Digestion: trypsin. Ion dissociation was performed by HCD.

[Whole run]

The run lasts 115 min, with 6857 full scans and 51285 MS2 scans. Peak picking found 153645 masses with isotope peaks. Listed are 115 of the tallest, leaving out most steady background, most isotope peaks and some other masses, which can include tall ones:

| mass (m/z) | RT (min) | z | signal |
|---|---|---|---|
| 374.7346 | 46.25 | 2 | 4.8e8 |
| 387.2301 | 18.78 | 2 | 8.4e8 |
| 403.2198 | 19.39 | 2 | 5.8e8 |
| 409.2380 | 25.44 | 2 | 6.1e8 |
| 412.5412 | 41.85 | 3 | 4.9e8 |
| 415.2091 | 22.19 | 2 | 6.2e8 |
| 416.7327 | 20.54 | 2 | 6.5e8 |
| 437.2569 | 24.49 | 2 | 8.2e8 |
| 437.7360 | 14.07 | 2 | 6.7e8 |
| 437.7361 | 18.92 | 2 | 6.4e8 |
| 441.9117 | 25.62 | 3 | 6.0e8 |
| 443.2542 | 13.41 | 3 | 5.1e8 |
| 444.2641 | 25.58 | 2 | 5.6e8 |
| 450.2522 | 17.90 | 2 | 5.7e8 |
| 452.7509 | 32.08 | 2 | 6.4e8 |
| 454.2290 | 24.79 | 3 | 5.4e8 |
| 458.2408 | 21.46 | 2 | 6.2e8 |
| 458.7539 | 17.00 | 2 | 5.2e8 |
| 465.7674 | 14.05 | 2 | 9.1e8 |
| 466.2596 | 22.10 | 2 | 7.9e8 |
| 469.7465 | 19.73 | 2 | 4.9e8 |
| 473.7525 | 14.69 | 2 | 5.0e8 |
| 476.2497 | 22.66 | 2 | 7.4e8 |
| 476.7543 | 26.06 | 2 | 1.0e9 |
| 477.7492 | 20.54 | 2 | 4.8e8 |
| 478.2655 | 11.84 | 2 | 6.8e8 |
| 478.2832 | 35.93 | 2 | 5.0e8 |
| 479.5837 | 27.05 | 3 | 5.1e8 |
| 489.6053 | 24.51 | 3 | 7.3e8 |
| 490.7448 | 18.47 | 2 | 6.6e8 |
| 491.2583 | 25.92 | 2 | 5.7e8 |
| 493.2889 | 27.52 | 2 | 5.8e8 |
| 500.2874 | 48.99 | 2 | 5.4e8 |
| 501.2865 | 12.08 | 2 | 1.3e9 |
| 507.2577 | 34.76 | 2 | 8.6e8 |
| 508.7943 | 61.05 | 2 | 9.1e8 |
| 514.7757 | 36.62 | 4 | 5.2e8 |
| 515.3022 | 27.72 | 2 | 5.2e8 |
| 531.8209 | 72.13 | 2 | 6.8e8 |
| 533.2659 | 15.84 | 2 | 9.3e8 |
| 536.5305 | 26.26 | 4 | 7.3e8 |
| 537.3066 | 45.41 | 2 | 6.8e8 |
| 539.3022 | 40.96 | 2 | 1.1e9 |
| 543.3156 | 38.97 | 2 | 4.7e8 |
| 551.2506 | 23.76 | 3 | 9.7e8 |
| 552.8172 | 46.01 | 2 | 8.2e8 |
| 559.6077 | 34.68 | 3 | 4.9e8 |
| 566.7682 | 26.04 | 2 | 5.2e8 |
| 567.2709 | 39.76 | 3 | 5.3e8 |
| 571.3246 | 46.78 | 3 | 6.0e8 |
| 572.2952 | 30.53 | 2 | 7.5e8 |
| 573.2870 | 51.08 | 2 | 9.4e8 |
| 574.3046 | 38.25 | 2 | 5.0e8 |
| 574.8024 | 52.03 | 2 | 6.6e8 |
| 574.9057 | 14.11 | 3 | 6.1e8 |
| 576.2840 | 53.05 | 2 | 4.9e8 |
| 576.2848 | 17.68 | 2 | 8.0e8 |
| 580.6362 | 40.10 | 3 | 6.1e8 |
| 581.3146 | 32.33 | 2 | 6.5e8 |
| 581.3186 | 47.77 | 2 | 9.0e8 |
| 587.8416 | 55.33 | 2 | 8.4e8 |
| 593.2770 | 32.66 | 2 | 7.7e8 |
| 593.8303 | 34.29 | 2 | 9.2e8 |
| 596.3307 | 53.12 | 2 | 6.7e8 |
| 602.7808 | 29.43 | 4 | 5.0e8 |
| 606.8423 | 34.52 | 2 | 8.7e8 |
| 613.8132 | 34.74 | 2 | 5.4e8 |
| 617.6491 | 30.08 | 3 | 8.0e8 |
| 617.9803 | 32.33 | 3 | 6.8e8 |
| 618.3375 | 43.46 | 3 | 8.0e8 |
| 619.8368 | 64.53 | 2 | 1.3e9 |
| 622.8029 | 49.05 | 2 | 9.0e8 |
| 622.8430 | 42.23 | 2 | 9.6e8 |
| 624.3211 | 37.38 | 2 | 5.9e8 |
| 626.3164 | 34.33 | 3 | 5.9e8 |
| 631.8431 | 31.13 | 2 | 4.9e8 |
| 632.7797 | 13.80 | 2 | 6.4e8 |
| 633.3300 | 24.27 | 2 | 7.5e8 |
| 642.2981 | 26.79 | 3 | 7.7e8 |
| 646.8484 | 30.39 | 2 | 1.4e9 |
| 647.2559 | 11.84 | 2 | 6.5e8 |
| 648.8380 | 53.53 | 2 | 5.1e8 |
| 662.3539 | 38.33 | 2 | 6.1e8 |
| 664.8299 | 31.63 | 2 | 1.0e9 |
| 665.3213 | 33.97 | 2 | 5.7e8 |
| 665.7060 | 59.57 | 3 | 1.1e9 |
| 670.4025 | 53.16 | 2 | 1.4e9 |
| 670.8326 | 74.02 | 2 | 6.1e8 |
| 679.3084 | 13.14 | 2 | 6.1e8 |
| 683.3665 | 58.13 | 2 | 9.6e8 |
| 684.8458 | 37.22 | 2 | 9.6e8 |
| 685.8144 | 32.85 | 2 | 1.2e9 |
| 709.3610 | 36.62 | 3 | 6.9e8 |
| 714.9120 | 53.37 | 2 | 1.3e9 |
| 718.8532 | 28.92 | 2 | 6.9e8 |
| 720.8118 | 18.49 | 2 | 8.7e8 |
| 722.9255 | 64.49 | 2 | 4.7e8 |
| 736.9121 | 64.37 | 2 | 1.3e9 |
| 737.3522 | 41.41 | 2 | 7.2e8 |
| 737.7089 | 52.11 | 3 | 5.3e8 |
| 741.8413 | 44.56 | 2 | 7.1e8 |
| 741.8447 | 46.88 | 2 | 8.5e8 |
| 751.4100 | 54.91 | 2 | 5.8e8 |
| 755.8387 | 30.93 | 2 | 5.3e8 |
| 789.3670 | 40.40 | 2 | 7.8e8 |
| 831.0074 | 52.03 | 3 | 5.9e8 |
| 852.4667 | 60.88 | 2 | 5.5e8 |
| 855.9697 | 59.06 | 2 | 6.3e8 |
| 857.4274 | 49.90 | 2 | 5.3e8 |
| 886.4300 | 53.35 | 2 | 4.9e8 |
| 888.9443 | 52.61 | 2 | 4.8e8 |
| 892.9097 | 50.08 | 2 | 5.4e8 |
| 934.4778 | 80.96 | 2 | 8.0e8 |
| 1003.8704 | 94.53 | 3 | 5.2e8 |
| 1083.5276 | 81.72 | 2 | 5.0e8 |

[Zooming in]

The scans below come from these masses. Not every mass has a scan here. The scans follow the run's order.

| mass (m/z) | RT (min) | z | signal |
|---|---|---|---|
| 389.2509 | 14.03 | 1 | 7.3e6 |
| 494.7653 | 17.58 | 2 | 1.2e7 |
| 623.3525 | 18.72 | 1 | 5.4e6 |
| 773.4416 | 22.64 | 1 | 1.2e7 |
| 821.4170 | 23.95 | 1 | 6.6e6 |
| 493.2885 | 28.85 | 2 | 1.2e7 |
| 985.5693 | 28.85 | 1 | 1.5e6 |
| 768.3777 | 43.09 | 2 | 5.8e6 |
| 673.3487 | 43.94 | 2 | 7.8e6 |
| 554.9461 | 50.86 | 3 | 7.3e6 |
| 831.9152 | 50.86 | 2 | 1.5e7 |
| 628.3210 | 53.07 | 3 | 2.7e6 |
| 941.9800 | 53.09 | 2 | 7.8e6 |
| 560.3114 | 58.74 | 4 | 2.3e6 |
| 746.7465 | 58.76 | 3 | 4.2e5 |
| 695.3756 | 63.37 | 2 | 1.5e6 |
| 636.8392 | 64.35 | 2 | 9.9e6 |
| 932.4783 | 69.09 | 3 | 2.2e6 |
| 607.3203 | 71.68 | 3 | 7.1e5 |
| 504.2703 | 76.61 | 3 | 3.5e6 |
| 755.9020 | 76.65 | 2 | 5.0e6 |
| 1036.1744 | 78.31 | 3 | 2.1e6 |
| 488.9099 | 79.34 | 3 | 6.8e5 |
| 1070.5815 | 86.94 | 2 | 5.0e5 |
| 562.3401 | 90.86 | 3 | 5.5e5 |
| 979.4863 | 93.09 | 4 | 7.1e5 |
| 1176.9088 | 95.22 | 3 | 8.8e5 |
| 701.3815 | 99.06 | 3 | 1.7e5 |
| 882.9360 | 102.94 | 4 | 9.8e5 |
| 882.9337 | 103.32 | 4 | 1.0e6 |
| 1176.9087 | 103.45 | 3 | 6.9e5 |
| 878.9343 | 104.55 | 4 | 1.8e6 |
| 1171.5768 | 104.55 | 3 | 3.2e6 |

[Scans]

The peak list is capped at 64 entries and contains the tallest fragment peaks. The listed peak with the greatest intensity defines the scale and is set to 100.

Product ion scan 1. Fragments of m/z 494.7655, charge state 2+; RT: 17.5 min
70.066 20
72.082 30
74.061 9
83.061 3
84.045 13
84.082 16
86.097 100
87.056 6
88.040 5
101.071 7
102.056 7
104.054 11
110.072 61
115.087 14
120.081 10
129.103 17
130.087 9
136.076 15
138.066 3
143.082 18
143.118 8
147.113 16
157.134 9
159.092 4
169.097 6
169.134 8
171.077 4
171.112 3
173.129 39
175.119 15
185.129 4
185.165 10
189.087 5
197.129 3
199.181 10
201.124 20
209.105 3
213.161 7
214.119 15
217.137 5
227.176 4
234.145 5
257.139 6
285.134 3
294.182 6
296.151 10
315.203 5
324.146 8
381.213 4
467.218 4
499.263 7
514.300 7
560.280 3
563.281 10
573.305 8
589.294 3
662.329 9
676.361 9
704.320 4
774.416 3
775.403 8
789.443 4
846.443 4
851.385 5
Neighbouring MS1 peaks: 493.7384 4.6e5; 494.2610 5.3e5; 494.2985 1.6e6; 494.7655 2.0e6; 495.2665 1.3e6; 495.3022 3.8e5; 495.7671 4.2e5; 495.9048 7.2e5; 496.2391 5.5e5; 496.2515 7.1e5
Match: AAALYSAGHK (70%)
Assignments: Imm-L/I = 86.097 | Imm-H = 110.072 | b2 = 143.082 | y1-H2O = 129.103 | y1 = 147.113 | Imm-K-NH3 = 84.082 | Imm-Y = 136.076 | b3 = 214.119 | a2 = 115.087 | y6 = 662.329 | y1-NH3 = 130.087 | y5 = 499.263 | y8 = 846.443

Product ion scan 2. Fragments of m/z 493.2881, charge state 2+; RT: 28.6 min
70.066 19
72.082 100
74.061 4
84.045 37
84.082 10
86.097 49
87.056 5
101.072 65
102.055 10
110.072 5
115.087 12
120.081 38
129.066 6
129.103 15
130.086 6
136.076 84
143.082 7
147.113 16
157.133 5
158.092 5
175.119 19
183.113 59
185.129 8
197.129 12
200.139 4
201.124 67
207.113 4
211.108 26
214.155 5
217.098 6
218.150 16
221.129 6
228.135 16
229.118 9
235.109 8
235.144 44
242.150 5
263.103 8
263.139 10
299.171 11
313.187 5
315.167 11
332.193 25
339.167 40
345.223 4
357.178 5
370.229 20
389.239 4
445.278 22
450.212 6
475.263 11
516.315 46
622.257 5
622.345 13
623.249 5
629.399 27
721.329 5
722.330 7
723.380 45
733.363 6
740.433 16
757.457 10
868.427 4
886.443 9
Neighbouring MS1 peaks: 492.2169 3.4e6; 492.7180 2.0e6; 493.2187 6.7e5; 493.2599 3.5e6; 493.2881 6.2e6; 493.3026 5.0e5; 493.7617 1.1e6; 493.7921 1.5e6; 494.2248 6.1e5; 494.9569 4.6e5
Match: EVQLALNAK (99%)
Assignments: Imm-V = 72.082 | a2 = 201.124 | Imm-Q = 101.072 | Imm-L/I = 86.097 | y5 = 516.315 | b3-H2O = 339.167 | Imm-E-H2O = 84.045 | y6 = 629.399 | b2-H2O = 211.108 | y3 = 332.193 | y4 = 445.278 | y1 = 147.113 | y7-NH3 = 740.433 | internal VQ = 228.135 | y2 = 218.150 | y1-H2O = 129.103 | internal ALN = 299.171 | y3-NH3 = 315.167 | y7 = 757.457 | a1 = 102.055 | Imm-K-NH3 = 84.082 | b2 = 229.118 | internal LA = 185.129 | y1-NH3 = 130.086 | internal LA-CO = 157.133 | Imm-N = 87.056 | internal QL = 242.150 | internal QL-CO = 214.155 | internal QLA = 313.187 | b3 = 357.178 | y2-H2O = 200.139

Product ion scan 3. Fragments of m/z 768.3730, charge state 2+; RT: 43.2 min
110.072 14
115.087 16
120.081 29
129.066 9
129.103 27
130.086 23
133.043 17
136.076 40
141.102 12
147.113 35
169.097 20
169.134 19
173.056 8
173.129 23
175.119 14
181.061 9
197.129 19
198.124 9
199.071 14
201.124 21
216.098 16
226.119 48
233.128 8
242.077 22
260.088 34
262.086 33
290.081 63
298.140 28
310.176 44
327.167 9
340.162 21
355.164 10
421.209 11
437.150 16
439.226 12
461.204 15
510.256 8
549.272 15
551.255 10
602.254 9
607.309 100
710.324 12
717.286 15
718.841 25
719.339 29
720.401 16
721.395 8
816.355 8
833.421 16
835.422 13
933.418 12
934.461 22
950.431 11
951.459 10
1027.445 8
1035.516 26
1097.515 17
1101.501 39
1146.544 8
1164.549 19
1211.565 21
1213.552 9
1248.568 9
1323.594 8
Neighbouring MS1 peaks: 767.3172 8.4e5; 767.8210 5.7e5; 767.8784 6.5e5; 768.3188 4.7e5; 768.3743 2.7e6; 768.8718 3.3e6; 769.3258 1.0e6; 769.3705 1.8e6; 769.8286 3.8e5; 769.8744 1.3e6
Match: VPQNFDDIPAEYK (99%)
Assignments: y5 = 607.309 | y2 = 310.176 | Imm-Y = 136.076 | y1 = 147.113 | y12^2+i = 719.339 | Imm-F = 120.081 | internal PAE = 298.140 | y1-H2O = 129.103 | y12^2 = 718.841 | y1-NH3 = 130.086 | y10 = 1211.565 | internal PQN = 340.162 | a2 = 169.134 | b2 = 197.129 | b10 = 1097.515 | y6 = 720.401 | internal PAEY = 461.204 | internal PQNFDD = 717.286 | y7 = 835.422 | b4 = 439.226 | y12-NH3^2 = 710.324 | y8-NH3 = 933.418 | y3-H2O = 421.209 | internal PQNFD = 602.254 | y4 = 510.256 | b7 = 816.355

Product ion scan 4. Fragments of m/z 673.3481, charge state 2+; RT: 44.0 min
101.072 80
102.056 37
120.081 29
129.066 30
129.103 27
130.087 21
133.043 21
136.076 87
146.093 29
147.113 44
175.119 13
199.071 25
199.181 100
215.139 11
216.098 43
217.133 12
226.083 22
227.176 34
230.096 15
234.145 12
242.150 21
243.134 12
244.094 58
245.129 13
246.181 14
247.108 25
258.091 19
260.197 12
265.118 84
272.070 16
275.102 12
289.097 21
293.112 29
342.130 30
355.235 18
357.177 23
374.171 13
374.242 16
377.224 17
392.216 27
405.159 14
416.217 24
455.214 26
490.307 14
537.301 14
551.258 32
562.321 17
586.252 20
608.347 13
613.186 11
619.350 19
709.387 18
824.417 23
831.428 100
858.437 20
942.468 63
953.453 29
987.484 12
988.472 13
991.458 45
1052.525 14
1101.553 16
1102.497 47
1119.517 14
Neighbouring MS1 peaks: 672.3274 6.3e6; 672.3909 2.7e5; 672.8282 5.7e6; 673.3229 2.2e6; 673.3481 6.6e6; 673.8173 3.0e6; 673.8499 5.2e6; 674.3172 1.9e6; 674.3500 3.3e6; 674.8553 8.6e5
Match: LLQC[Carbamidomethyl]PDELMVK (99%)
Assignments: y7 = 831.428 | a2 = 199.181 | Imm-Q = 101.072 | y9-NH3 = 1102.497 | y8 = 991.458 | y1 = 147.113 | Imm-E = 102.056 | b2 = 227.176 | y9-H2O^2 = 551.258 | internal PDE = 342.130 | y1-H2O = 129.103 | internal PDEL = 455.214 | y7^2 = 416.217 | Imm-C(cam) = 133.043 | y1-NH3 = 130.087 | internal PDELM = 586.252 | y5 = 619.350 | b3 = 355.235 | y3 = 377.224 | y2 = 246.181 | y9 = 1119.517 | y4 = 490.307
Looks chimeric with: NELESYAYNLK/2 at m/z 672.33, with b2 = 244.094 | y2 = 260.197 | b3 = 357.177 | y3 = 374.242 | y4 = 537.301 | y7 = 858.437 | y8 = 987.484

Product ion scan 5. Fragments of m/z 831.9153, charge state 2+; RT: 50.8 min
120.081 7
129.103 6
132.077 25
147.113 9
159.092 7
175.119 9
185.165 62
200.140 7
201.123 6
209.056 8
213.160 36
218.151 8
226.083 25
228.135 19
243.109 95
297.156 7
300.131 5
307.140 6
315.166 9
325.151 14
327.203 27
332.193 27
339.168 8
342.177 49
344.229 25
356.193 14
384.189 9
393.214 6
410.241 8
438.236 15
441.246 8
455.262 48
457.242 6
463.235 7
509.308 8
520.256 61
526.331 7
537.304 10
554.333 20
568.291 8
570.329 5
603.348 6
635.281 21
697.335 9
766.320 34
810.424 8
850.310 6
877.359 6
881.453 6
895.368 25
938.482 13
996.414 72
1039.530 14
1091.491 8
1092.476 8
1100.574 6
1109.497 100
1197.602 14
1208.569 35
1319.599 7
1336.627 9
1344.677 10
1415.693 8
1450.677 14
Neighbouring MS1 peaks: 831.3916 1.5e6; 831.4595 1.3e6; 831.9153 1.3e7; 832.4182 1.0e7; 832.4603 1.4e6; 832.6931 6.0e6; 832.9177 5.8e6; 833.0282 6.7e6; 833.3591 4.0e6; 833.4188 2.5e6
Match: VINQVLTEMDGMNAK (99%)
Assignments: y10 = 1109.497 | y9 = 996.414 | a2 = 185.165 | y5 = 520.256 | internal NQV = 342.177 | b4 = 455.262 | b2 = 213.160 | y11 = 1208.569 | y7 = 766.320 | y3 = 332.193 | b3 = 327.203 | y8 = 895.368 | y6 = 635.281 | b5 = 554.333 | internal IN = 228.135 | b4-NH3 = 438.236 | internal INQ = 356.193 | y13 = 1450.677 | b5-NH3 = 537.304 | y1 = 147.113 | y3-NH3 = 315.166 | y12 = 1336.627 | y10-H2O = 1091.491 | y2 = 218.151 | y10-NH3 = 1092.476 | y12-NH3 = 1319.599 | y4 = 463.235 | y2-H2O = 200.140 | y1-H2O = 129.103 | y2-NH3 = 201.123 | y8-H2O = 877.359
Looks chimeric with: NQGMC[Carbamidomethyl]GSC[Carbamidomethyl]WAFSATGALEGQHAR/3 at m/z 832.70, with y1 = 175.119 | b2 = 243.109 | b3 = 300.131 | y6 = 697.335 | y7 = 810.424 | y9 = 938.482 | y10 = 1039.530 | y12 = 1197.602 | y13 = 1344.677

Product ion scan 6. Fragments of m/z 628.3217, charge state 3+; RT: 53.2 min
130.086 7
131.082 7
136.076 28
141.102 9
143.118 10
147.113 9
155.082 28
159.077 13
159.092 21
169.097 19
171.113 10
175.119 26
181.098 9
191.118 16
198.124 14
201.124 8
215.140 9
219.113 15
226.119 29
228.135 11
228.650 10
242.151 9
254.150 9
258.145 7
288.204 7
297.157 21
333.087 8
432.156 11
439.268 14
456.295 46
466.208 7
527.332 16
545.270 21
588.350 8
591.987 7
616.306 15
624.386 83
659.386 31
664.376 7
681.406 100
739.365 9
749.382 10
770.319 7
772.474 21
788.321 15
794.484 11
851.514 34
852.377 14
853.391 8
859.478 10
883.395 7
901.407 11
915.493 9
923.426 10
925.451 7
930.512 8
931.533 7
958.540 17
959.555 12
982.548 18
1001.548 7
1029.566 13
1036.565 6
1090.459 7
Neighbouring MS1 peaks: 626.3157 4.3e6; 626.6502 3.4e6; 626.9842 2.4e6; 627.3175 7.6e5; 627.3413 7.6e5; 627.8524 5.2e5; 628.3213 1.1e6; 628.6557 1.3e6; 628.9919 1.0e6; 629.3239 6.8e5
Match: SAVGC[Carbamidomethyl]DPTIMGIGPAPAIR (99%)
Assignments: y7 = 681.406 | y6 = 624.386 | y4 = 456.295 | y9 = 851.514 | internal GPA = 226.119 | internal GP = 155.082 | y1 = 175.119 | b4-H2O = 297.157 | internal PA = 169.097 | y10 = 982.548 | y5 = 527.332 | b8 = 788.321 | y4-NH3 = 439.268 | b2 = 159.077 | y8 = 794.484 | internal VGC[Carbamidomethyl]D = 432.156 | b9 = 901.407 | internal AVG = 228.135 | internal AV = 171.113 | y4^2 = 228.650 | internal AV-CO = 143.118 | internal PA-CO = 141.102 | internal TI = 215.140 | internal GC[Carbamidomethyl]D = 333.087 | b8-H2O = 770.319 | a2 = 131.082 | y2 = 288.204 | b3 = 258.145 | y7-NH3 = 664.376 | b9-H2O = 883.395

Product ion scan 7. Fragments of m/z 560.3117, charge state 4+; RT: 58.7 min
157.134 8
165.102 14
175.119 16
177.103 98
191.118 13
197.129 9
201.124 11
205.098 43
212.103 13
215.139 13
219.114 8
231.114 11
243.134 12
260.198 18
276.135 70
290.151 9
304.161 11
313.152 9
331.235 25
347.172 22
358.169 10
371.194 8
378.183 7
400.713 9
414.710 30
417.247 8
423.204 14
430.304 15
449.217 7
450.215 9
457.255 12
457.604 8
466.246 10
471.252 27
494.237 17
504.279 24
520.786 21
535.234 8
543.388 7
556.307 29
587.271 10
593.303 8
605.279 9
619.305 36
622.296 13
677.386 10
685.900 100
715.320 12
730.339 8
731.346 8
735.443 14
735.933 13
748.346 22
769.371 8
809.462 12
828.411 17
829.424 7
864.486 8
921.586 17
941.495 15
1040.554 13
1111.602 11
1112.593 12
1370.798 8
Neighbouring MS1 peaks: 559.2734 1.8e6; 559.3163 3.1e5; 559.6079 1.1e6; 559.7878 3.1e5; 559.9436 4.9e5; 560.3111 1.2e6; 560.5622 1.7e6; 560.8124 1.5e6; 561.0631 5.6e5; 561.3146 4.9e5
Match: GFAAFQFVPNTHHQLIVAIK (99%)
Assignments: y12^2 = 685.900 | a2 = 177.103 | b3 = 276.135 | b2 = 205.098 | y3 = 331.235 | b4 = 347.172 | y2 = 260.198 | y8 = 921.586 | b5 = 494.237 | y4 = 430.304 | y13^2 = 735.443 | internal FQF = 423.204 | internal PN = 212.103 | internal FA-CO = 191.118 | b6 = 622.296 | y12-NH3^2 = 677.386 | internal PNTHH = 587.271 | a5 = 466.246 | b6-NH3 = 605.279 | internal PNT = 313.152 | internal VP = 197.129 | internal FAA = 290.151 | b7 = 769.371 | y12^3 = 457.604 | y15-NH3^2 = 864.486 | y12 = 1370.798 | internal FA = 219.114 | y5 = 543.388
Looks chimeric with: LEQTLDDLEDSLER/3 at m/z 559.27, with y1 = 175.119 | b2 = 243.134 | y2 = 304.161 | b3 = 371.194 | y3 = 417.247 | y4 = 504.279 | y5 = 619.305 | y6 = 748.346

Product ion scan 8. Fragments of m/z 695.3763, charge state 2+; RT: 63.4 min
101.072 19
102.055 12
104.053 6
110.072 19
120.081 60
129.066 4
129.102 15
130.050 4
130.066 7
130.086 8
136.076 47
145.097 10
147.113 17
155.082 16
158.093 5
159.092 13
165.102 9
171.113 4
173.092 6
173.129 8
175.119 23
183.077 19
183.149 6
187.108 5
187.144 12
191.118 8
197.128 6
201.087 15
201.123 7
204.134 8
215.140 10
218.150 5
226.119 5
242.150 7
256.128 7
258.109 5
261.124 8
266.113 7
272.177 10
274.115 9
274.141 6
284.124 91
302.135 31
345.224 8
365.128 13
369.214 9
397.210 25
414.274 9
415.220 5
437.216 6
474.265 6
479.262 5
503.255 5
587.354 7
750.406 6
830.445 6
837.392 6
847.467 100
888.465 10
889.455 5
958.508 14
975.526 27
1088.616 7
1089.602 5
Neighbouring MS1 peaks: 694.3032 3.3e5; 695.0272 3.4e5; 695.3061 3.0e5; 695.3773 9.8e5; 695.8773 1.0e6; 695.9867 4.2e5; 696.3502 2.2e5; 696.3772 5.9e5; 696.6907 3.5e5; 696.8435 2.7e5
Match: [Acetyl]-SATLQPYLEAVR (99%)
Assignments: y7 = 847.467 | b3-H2O = 284.124 | Imm-Y = 136.076 | b3 = 302.135 | y8 = 975.526 | b4-H2O = 397.210 | y1 = 175.119 | b2-H2O = 183.077 | Imm-Q = 101.072 | b2 = 201.087 | y8-NH3 = 958.508 | internal TL-CO = 187.144 | a1 = 102.055 | internal TL = 215.140 | y3 = 345.224 | internal PY = 261.124 | y9 = 1088.616 | y5 = 587.354 | internal LQ = 242.150 | a3 = 274.141 | internal TL-H2O = 197.128 | y6 = 750.406 | a2 = 173.092 | y7-NH3 = 830.445 | y4 = 474.265 | y1-NH3 = 158.093 | y8-H2O^2 = 479.262 | b4 = 415.220 | internal QP = 226.119 | b1 = 130.050 | internal AV = 171.113

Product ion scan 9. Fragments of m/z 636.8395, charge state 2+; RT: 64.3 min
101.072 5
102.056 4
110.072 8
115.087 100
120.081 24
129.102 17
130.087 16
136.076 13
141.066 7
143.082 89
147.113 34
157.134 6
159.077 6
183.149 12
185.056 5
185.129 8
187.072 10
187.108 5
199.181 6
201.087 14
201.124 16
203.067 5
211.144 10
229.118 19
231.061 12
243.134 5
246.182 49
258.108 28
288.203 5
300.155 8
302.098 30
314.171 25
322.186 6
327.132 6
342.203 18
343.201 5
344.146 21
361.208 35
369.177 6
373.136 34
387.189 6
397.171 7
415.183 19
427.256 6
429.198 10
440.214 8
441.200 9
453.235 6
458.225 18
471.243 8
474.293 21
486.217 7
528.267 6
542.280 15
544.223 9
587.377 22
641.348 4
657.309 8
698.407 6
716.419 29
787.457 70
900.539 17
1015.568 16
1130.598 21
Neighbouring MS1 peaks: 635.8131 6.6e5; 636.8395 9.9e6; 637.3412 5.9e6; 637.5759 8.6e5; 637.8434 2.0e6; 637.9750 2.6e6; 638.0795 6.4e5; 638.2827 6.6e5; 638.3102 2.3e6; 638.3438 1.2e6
Match: AADDLAELLDVK (99%)
Assignments: a2 = 115.087 | b2 = 143.082 | y7 = 787.457 | y2 = 246.182 | y3 = 361.208 | b4 = 373.136 | y1 = 147.113 | internal ADD = 302.098 | y6 = 716.419 | b3 = 258.108 | internal LAE = 314.171 | y5 = 587.377 | internal DDL = 344.146 | y4 = 474.293 | y10 = 1130.598 | internal DL = 229.118 | internal ADDL = 415.183 | a5 = 458.225 | internal LLD = 342.203 | y8 = 900.539 | y1-H2O = 129.102 | y9 = 1015.568 | internal DL-CO = 201.124 | y1-NH3 = 130.087 | internal AE = 201.087 | internal DD = 231.061 | internal DLAE = 429.198 | internal AD = 187.072 | internal LA = 185.129 | internal DLA = 300.155 | internal ELLD = 471.243 | b5 = 486.217 | internal LAEL = 427.256 | internal LA-CO = 157.134 | internal AD-CO = 159.077 | y6-H2O = 698.407 | internal EL = 243.134 | y3-H2O = 343.201 | internal DD-CO = 203.067 | Imm-E = 102.056

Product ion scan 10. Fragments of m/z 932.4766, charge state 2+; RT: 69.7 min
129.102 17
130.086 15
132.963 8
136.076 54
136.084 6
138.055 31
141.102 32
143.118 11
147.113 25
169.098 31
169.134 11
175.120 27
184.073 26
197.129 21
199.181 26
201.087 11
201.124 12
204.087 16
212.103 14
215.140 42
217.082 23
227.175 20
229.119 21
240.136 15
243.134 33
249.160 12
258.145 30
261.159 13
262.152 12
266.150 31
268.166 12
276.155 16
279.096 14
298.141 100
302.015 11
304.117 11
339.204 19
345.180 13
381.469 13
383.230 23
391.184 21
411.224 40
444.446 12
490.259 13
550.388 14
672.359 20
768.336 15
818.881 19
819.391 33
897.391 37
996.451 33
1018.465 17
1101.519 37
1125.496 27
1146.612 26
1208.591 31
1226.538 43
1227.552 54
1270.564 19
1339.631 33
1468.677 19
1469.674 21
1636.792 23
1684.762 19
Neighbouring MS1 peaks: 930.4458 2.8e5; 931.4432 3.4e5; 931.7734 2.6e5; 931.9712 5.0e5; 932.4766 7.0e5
Match: LLPAELTEVEDYVDEK at M+1 (99%)
Assignments: internal PAE = 298.141 | y10+i = 1227.552 | Imm-Y = 136.076 | y10 = 1226.538 | internal LPAE = 411.224 | y7 = 897.391 | y11 = 1339.631 | y8 = 996.451 | y2-H2O = 258.145 | y9 = 1125.496 | a2 = 199.181 | y1 = 147.113 | y12+i = 1469.674 | y3 = 391.184 | b2 = 227.175 | y12 = 1468.677 | y14^2 = 818.881 | y1-H2O = 129.102 | y2 = 276.155 | y6 = 768.336 | y1-NH3 = 130.086 | y4 = 490.259

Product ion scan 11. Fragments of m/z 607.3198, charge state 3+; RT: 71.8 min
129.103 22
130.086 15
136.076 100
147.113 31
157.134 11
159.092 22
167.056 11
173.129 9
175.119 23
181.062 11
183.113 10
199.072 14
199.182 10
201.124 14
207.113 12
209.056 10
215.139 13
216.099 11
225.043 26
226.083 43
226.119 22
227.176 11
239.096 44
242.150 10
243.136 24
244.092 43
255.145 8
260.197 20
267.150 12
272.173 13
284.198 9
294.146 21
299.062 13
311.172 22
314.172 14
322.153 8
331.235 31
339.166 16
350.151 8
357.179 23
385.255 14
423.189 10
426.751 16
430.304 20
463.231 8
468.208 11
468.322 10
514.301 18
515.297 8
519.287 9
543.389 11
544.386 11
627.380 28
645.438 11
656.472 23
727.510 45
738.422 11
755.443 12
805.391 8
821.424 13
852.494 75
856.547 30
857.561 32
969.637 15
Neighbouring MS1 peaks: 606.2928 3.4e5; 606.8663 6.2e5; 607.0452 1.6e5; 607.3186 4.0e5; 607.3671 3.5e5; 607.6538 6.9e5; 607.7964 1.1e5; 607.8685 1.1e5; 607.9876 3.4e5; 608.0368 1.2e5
Match: WYLENVYPQLEIPR (99%)
Assignments: Imm-Y = 136.076 | y7 = 852.494 | y5 = 627.380 | internal LEN = 357.179 | y1 = 175.119 | Imm-W = 159.092 | y4 = 514.301 | y7^2 = 426.751 | internal LEN-H2O = 339.166 | y3 = 385.255 | y2 = 272.173 | y6 = 755.443 | y6-NH3 = 738.422 | a2 = 322.153 | b6 = 805.391 | y2-NH3 = 255.145 | b2 = 350.151 | b3 = 463.231

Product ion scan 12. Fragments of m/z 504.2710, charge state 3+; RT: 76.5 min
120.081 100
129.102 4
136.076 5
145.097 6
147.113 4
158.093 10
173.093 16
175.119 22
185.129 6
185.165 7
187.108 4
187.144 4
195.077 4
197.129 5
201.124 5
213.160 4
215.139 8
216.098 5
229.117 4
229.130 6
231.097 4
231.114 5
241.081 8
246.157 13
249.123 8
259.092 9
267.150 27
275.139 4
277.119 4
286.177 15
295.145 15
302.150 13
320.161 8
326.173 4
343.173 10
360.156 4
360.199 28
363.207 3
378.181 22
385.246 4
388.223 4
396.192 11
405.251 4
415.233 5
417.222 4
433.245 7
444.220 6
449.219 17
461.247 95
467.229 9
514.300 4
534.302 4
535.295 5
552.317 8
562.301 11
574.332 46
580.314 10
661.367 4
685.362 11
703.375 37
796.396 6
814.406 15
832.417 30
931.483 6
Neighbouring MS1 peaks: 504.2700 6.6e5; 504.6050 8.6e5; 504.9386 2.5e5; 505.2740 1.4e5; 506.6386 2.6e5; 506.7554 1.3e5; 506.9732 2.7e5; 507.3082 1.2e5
Match: FFTALVEELTNAR (99%)
Assignments: Imm-F = 120.081 | y4 = 461.247 | y5 = 574.332 | y6 = 703.375 | y7 = 832.417 | y3 = 360.199 | a2 = 267.150 | y1 = 175.119 | b3-H2O = 378.181 | b4-H2O = 449.219 | internal TA = 173.093 | internal TAL = 286.177 | y7-H2O = 814.406 | b2 = 295.145 | internal FTA-H2O = 302.150 | y2 = 246.157 | b3 = 396.192 | y6-H2O = 685.362 | b5-H2O = 562.301 | y3-NH3 = 343.173 | b5 = 580.314 | y1-NH3 = 158.093 | b4 = 467.229 | internal EE = 259.092 | a5 = 552.317 | internal EE-H2O = 241.081 | internal FTA = 320.161 | internal LT = 215.139 | internal FT = 249.123 | internal LV-CO = 185.165 | internal FTAL = 433.245 | internal TA-CO = 145.097 | internal AL = 185.129 | y4-NH3 = 444.220 | y2-NH3 = 229.130 | y8 = 931.483 | internal VE-CO = 201.124 | internal TN = 216.098 | internal LT-H2O = 197.129 | internal FT-H2O = 231.114 | internal TALV = 385.246 | internal LT-CO = 187.144 | b6-H2O = 661.367 | internal EE-CO = 231.097 | internal LV = 213.160 | internal VE = 229.117

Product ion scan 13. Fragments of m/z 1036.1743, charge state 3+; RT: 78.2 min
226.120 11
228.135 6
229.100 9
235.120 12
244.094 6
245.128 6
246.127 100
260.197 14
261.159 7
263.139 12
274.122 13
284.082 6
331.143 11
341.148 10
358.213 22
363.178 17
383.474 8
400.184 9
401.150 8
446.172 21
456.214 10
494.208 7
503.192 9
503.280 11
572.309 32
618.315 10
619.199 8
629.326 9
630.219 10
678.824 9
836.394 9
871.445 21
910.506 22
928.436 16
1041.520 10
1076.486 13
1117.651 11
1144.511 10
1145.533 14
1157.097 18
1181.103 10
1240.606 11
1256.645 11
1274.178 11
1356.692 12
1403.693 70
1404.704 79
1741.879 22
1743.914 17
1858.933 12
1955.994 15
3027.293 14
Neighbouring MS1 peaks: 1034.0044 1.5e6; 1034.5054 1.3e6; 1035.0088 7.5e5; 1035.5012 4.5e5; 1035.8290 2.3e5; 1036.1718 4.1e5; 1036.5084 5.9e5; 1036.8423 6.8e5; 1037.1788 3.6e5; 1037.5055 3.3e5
Match: C[Carbamidomethyl]IGDNSFPLFVDGPAIPHQIYFDQDIK (90%)
Assignments: a2 = 246.127 | y11+i = 1404.704 | y11 = 1403.693 | internal PLFVD = 572.309 | internal FPL = 358.213 | y15 = 1741.879 | y15^2 = 871.445 | b4 = 446.172 | y20^2 = 1157.097 | internal PHQ = 363.178 | y7 = 928.436 | y17 = 1955.994 | y2 = 260.197 | b2 = 274.122 | internal PH = 235.120 | b3 = 331.143 | internal GPA = 226.120 | y4 = 503.280 | y5 = 618.315 | y7-NH3^2 = 456.214 | b6-NH3 = 630.219 | y8 = 1041.520 | internal DGPA = 341.148 | internal PLFVDG = 629.326 | internal IGDN = 400.184 | internal LF = 261.159 | internal DQ = 244.094 | internal FP = 245.128

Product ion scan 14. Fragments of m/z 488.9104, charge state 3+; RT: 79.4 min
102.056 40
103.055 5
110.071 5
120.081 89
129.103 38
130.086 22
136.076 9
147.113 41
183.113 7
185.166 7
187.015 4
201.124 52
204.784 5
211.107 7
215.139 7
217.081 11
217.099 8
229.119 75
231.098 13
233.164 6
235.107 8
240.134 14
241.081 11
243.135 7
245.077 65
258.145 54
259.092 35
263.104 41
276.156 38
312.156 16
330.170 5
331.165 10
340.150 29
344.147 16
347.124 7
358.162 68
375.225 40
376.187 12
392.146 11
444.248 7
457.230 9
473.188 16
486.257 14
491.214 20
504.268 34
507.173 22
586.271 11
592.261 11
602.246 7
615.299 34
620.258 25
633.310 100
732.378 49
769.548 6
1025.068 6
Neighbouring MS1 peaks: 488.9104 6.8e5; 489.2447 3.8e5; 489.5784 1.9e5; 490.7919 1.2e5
Match: FDIDELVEEVEK (99%)
Assignments: y5 = 633.310 | Imm-F = 120.081 | internal DI = 229.119 | internal IDE = 358.162 | internal DE = 245.077 | y2-H2O = 258.145 | internal DI-CO = 201.124 | y6 = 732.378 | y1 = 147.113 | b2 = 263.104 | Imm-E = 102.056 | y3 = 375.225 | y2 = 276.156 | y1-H2O = 129.103 | internal EE = 259.092 | y5-H2O = 615.299 | y4 = 504.268 | internal IDE-H2O = 340.150 | b5 = 620.258 | y1-NH3 = 130.086 | b4 = 491.214 | internal DID = 344.147 | internal DIDE = 473.188 | y4-H2O = 486.257 | internal EE-CO = 231.098 | b3 = 376.187 | internal DE-CO = 217.081 | a5 = 592.261 | internal EE-H2O = 241.081 | internal DELV = 457.230 | a2 = 235.107 | b5-H2O = 602.246 | internal EL = 243.135 | internal EL-CO = 215.139

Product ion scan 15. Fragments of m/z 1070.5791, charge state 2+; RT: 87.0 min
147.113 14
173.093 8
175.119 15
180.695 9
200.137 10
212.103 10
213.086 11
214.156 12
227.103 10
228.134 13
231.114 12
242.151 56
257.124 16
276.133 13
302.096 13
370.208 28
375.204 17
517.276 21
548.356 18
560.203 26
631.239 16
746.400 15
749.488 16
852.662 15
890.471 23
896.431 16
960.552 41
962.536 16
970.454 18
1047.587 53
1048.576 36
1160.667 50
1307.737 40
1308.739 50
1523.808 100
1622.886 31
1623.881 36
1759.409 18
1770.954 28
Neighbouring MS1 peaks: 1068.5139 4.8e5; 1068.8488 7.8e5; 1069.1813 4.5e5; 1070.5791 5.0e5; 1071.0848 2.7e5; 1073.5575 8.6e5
Match: LQQFVSEFLSPDTVFILR at M+1 (99%)
Assignments: y13 = 1523.808 | b2 = 242.151 | y9 = 1047.587 | y10 = 1160.667 | y11+i = 1308.739 | y8 = 960.552 | y11 = 1307.737 | y14+i = 1623.881 | y14 = 1622.886 | b3 = 370.208 | b4 = 517.276 | y4 = 548.356 | internal QFV = 375.204 | internal QQ = 257.124 | y1 = 175.119 | internal QF = 276.133 | a2 = 214.156 | internal PD = 213.086

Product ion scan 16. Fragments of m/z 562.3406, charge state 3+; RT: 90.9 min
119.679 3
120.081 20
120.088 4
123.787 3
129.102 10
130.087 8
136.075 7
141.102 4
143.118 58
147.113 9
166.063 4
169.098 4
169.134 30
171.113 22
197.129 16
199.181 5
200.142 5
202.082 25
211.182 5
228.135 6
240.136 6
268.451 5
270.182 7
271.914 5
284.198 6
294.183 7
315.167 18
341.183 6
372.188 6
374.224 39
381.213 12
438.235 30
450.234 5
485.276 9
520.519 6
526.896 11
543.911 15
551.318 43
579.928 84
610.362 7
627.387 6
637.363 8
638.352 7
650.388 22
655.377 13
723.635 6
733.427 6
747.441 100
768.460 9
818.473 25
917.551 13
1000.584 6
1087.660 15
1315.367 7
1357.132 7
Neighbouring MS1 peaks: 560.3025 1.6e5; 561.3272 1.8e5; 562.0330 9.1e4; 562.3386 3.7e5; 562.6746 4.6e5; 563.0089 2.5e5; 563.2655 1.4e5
Match: GLSNLIGIVAPVIGSFK (99%)
Assignments: y7 = 747.441 | a2 = 143.118 | y5 = 551.318 | y7^2 = 374.224 | internal PV-CO = 169.134 | y4 = 438.235 | y8 = 818.473 | internal SN = 202.082 | y6 = 650.388 | b2 = 171.113 | Imm-F = 120.081 | internal LSN = 315.167 | internal PV = 197.129 | y11 = 1087.660 | b7 = 655.377 | y9 = 917.551 | y3 = 381.213 | y1-H2O = 129.102 | y1 = 147.113 | b5 = 485.276 | b8 = 768.460 | y1-NH3 = 130.087 | b7-H2O = 637.363 | b7-NH3 = 638.352 | y2 = 294.183 | internal GIV = 270.182 | internal LIG = 284.198 | a7 = 627.387 | internal NL = 228.135 | b4 = 372.188 | b3-H2O = 240.136 | internal NL-CO = 200.142 | internal AP-CO = 141.102 | internal AP = 169.098

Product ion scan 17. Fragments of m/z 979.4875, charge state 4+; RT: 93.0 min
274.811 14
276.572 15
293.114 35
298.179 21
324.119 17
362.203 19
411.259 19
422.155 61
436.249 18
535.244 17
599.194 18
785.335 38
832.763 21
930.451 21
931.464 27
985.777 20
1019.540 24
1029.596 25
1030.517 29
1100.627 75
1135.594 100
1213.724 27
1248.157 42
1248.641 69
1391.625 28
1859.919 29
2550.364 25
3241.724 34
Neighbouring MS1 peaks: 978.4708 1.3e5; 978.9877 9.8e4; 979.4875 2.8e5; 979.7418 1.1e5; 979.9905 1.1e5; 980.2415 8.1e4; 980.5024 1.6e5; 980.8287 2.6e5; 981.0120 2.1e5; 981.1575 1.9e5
Match: YEEIPVEATGDDVPQPISLFSDLSLHEWIEENIK at M+2 (60%)
Assignments: y19^2 = 1135.594 | b3 = 422.155 | y21^2 = 1248.157 | b2 = 293.114 | y15 = 1859.919 | y17^2 = 1030.517 | y15^2 = 930.451 | internal PIS = 298.179 | internal PISL = 411.259 | b4 = 535.244

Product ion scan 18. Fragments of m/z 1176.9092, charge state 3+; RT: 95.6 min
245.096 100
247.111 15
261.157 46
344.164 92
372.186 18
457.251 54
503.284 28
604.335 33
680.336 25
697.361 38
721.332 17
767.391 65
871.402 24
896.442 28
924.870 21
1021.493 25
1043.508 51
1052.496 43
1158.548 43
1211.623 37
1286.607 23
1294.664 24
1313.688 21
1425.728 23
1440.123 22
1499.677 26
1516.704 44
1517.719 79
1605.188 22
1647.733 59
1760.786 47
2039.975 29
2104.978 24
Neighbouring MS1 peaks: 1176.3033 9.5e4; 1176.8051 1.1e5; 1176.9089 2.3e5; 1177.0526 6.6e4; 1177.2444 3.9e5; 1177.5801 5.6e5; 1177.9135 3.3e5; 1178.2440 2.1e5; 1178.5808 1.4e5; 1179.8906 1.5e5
Match: INAQGNVLSQWTLPM[Oxidation]VLMTEQDFEYTLENK (90%)
Assignments: internal PM[Oxidation] = 245.096 | internal PM[Oxidation]V = 344.164 | y12+i = 1517.719 | y6 = 767.391 | y13 = 1647.733 | internal LPM[Oxidation]V = 457.251 | y8 = 1043.508 | y14 = 1760.786 | y2 = 261.157 | y12 = 1516.704 | y9 = 1158.548 | y17^2 = 1052.496 | b7 = 697.361 | b11 = 1211.623 | y5 = 604.335 | y17-CH4SO = 2039.975 | y7 = 896.442 | y4 = 503.284 | y12-NH3 = 1499.677 | b7-NH3 = 680.336 | b12-H2O = 1294.664 | b13 = 1425.728 | y10 = 1286.607 | y3-H2O = 372.186 | internal M[Oxidation]V = 247.111

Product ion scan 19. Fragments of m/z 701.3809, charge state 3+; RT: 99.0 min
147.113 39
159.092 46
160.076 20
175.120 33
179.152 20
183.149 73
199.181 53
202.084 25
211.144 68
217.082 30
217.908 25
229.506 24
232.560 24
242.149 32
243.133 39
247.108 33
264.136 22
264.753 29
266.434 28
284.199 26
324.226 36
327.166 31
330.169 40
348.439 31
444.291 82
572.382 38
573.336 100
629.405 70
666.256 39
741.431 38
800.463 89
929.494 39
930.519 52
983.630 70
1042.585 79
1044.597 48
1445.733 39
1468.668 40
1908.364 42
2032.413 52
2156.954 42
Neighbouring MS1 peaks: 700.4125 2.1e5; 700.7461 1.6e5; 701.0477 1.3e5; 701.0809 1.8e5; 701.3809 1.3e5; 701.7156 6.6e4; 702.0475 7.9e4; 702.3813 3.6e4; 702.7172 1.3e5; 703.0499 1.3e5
Match: TDLLDTTWILENLELVGR at M+1 (90%)
Assignments: y5 = 573.336 | y7 = 800.463 | y4 = 444.291 | y9 = 1042.585 | Imm-W = 159.092 | b3 = 330.169 | y8 = 929.494 | y1 = 175.120 | b2 = 217.082

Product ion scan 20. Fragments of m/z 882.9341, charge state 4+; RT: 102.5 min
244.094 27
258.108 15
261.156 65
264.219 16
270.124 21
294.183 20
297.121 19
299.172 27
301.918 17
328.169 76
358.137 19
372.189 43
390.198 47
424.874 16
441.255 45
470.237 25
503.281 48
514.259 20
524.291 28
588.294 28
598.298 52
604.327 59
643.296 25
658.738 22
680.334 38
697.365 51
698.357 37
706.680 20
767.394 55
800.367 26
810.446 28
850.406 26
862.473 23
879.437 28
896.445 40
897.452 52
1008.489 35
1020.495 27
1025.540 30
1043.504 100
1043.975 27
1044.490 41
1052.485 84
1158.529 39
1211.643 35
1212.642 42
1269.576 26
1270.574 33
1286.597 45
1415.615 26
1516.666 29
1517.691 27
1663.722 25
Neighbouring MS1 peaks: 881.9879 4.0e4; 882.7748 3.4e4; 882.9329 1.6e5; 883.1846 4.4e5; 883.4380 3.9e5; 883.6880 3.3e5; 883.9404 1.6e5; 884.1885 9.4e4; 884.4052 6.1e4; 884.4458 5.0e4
The same neutral mass as scan 18, in a different charge state, but 7 min later. A modification may sit on another residue here, which would move the fragments between the two sites. The peaks in common include scan 18's y4, y5, y6, y7, y8, y9, y10 and y17^2.
Match: INAQGNVLSQWTLPMVLM[Oxidation]TEQDFEYTLENK (75%); else INAQGNVLSQWTLPM[Oxidation]VLMTEQDFEYTLENK (20%)
Assignments under the best match: y8 = 1043.504 | y17^2 = 1052.485 | internal PMV = 328.169 | y2 = 261.156 | y5 = 604.327 | y6 = 767.394 | b6 = 598.298 | b7 = 697.365 | y4 = 503.281 | y3 = 390.198 | y10 = 1286.597 | internal LPMV = 441.255 | y3-H2O = 372.189 | y7 = 896.445 | y9 = 1158.529 | b7-NH3 = 680.334 | y10-NH3+i = 1270.574 | b10 = 1025.540 | y12 = 1516.666 | b8 = 810.446 | b3 = 299.172 | internal QD = 244.094 | y17-NH3^2 = 1043.975 | y11 = 1415.615 | y10-NH3 = 1269.576 | y13 = 1663.722 | internal EQ = 258.108

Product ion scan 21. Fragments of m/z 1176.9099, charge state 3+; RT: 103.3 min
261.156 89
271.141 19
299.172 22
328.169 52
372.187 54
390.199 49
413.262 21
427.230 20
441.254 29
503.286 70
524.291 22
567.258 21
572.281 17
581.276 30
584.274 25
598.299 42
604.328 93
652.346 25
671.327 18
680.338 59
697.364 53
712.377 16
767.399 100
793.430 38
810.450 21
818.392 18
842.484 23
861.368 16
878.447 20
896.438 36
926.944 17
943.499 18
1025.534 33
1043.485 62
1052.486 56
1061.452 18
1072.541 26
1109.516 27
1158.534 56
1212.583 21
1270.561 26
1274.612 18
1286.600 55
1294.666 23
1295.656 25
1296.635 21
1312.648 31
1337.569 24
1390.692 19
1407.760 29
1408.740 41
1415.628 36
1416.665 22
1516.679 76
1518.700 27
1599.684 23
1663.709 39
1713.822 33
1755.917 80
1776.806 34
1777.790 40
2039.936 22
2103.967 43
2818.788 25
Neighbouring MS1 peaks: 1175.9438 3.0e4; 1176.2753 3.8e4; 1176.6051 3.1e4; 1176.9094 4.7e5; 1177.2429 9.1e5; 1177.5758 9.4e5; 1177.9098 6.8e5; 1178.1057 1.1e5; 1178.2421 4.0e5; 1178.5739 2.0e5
The same precursor as scan 18, but 8 min later. A modification may sit on another residue here, which would move the fragments between the two sites. The peaks in common include scan 18's y4, y5, y6, y7, y9, y10, y12 and y17^2.
Match: INAQGNVLSQWTLPMVLM[Oxidation]TEQDFEYTLENK (99%)
Assignments: y6 = 767.399 | y5 = 604.328 | y2 = 261.156 | y12 = 1516.679 | y4 = 503.286 | b7-NH3 = 680.338 | y17^2 = 1052.486 | y9 = 1158.534 | y10 = 1286.600 | y3-H2O = 372.187 | b7 = 697.364 | internal PMV = 328.169 | y3 = 390.199 | y17 = 2103.967 | b6 = 598.299 | b13-NH3 = 1408.740 | y13 = 1663.709 | b8-NH3 = 793.430 | y7 = 896.438 | y11 = 1415.628 | y14 = 1776.806 | b10 = 1025.534 | b12 = 1312.648 | b6-NH3 = 581.276 | b13-H2O = 1407.760 | internal LPMV = 441.254 | b12-NH3 = 1295.656 | b12-H2O = 1294.666 | y23^2 = 1416.665 | b3 = 299.172 | b8 = 810.450 | b4 = 427.230 | internal GNV = 271.141

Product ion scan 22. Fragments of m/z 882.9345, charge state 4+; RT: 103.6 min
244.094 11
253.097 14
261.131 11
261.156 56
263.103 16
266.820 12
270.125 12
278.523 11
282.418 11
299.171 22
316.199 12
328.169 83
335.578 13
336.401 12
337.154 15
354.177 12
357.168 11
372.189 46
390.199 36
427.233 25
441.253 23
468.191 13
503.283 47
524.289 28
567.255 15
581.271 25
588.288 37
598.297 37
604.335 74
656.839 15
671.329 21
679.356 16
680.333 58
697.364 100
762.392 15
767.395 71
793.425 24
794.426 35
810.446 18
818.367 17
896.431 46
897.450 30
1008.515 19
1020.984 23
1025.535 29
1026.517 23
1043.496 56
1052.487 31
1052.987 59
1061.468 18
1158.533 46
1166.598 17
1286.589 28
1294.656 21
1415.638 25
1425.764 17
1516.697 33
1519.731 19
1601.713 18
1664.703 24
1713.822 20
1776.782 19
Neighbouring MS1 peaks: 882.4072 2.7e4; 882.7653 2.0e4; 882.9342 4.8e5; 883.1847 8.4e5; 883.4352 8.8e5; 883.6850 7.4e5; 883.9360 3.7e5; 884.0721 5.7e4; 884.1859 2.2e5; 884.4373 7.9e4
The same neutral mass as scan 21, at another charge and at about the same time. Recurring here: scan 21's y6, y7, y9, y10, y11, y12, y14 and y17^2.
Match: INAQGNVLSQWTLPMVLM[Oxidation]TEQDFEYTLENK (55%); else INAQGNVLSQWTLPM[Oxidation]VLMTEQDFEYTLENK (40%)
Assignments under the best match: b7 = 697.364 | internal PMV = 328.169 | y5 = 604.335 | y6 = 767.395 | y17^2+i = 1052.987 | b7-NH3 = 680.333 | y8 = 1043.496 | y2 = 261.156 | y4 = 503.283 | y3-H2O = 372.189 | y7 = 896.431 | y9 = 1158.533 | b6 = 598.297 | internal PMVLM[Oxidation] = 588.288 | y3 = 390.199 | y12 = 1516.697 | y17^2 = 1052.487 | b10 = 1025.535 | y10 = 1286.589 | b6-NH3 = 581.271 | b4 = 427.233 | y11 = 1415.638 | b8-NH3 = 793.425 | internal LPMV = 441.253 | b3 = 299.171 | b12-H2O = 1294.656 | y14 = 1776.782 | b10-NH3 = 1008.515 | b8 = 810.446 | b13 = 1425.764 | b7-H2O = 679.356 | internal DF = 263.103 | internal QD = 244.094

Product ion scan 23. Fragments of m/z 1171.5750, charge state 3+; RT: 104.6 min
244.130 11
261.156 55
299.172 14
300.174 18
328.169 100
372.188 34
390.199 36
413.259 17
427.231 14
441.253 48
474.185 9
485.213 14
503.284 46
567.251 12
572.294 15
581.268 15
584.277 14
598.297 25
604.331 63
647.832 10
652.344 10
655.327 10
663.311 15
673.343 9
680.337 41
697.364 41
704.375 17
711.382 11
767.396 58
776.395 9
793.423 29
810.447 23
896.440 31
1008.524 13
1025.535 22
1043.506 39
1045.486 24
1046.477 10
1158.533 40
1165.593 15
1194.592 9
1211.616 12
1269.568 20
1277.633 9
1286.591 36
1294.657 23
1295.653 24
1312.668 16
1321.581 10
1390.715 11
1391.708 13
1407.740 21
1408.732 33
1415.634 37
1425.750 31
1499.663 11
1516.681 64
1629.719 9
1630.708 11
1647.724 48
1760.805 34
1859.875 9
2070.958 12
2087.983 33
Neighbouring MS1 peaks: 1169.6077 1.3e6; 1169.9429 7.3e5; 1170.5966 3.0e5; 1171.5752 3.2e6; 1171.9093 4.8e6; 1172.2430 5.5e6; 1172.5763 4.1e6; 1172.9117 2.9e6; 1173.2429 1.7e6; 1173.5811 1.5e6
Relative to scan 18, this peptide measures about 16.00 Da lighter. Shared peaks include scan 18's y6, y7, y8, y9, y10, y12, y13 and y14.
Match: INAQGNVLSQWTLPMVLMTEQDFEYTLENK (99%)
Assignments: internal PMV = 328.169 | y12 = 1516.681 | y5 = 604.331 | y6 = 767.396 | y2 = 261.156 | y13 = 1647.724 | internal LPMV = 441.253 | y4 = 503.284 | b7-NH3 = 680.337 | b7 = 697.364 | y9 = 1158.533 | y8 = 1043.506 | y11 = 1415.634 | y3 = 390.199 | y10 = 1286.591 | y3-H2O = 372.188 | y14 = 1760.805 | b13-NH3 = 1408.732 | y17 = 2087.983 | b13 = 1425.750 | y7 = 896.440 | b8-NH3 = 793.423 | b6 = 598.297 | b12-H2O+i = 1295.653 | b12-H2O = 1294.657 | b8 = 810.447 | b10 = 1025.535 | b13-H2O = 1407.740 | y10-NH3 = 1269.568 | b12 = 1312.668 | b6-NH3 = 581.268 | internal PMVLM = 572.294 | b3 = 299.172 | b4 = 427.231 | y17-NH3 = 2070.958 | b11 = 1211.616 | y2-NH3 = 244.130 | y12-NH3 = 1499.663 | y13-NH3 = 1630.708 | b11-NH3 = 1194.592 | y13-H2O = 1629.719 | internal TEQD = 474.185 | internal PMVLMT = 673.343 | y15 = 1859.875

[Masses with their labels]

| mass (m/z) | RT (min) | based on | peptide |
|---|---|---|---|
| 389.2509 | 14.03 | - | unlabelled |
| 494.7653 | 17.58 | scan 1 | AAALYSAGHK (uncertain) |
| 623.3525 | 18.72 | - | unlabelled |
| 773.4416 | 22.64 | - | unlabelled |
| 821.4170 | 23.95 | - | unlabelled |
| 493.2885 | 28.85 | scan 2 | EVQLALNAK |
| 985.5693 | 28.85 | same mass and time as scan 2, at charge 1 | EVQLALNAK |
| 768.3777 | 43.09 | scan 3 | VPQNFDDIPAEYK |
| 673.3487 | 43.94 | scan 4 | LLQC[Carbamidomethyl]PDELMVK |
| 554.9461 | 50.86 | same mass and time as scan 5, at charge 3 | VINQVLTEMDGMNAK |
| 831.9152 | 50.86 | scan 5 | VINQVLTEMDGMNAK |
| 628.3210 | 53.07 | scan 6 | SAVGC[Carbamidomethyl]DPTIMGIGPAPAIR |
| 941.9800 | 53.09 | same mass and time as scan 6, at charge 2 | SAVGC[Carbamidomethyl]DPTIMGIGPAPAIR |
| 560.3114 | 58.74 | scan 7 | GFAAFQFVPNTHHQLIVAIK |
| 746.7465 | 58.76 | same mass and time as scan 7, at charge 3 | GFAAFQFVPNTHHQLIVAIK |
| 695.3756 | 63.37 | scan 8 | [Acetyl]-SATLQPYLEAVR |
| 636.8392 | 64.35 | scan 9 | AADDLAELLDVK |
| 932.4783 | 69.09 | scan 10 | LLPAELTEVEDYVDEK at M+1 |
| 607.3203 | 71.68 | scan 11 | WYLENVYPQLEIPR |
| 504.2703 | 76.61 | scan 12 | FFTALVEELTNAR |
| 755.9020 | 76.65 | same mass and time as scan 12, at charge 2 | FFTALVEELTNAR |
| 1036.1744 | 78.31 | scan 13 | C[Carbamidomethyl]IGDNSFPLFVDGPAIPHQIYFDQDIK |
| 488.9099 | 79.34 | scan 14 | FDIDELVEEVEK |
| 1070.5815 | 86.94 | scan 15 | LQQFVSEFLSPDTVFILR at M+1 |
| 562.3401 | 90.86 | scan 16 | GLSNLIGIVAPVIGSFK |
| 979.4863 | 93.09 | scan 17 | YEEIPVEATGDDVPQPISLFSDLSLHEWIEENIK at M+2 (uncertain) |
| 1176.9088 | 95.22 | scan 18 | INAQGNVLSQWTLPM[Oxidation]VLMTEQDFEYTLENK |
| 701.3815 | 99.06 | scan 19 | TDLLDTTWILENLELVGR at M+1 |
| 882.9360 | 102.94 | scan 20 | INAQGNVLSQWTLPMVLM[Oxidation]TEQDFEYTLENK (site uncertain) |
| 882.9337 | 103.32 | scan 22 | INAQGNVLSQWTLPMVLM[Oxidation]TEQDFEYTLENK (site uncertain) |
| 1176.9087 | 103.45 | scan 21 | INAQGNVLSQWTLPMVLM[Oxidation]TEQDFEYTLENK |
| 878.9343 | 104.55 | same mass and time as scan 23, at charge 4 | INAQGNVLSQWTLPMVLMTEQDFEYTLENK |
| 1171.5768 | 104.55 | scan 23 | INAQGNVLSQWTLPMVLMTEQDFEYTLENK |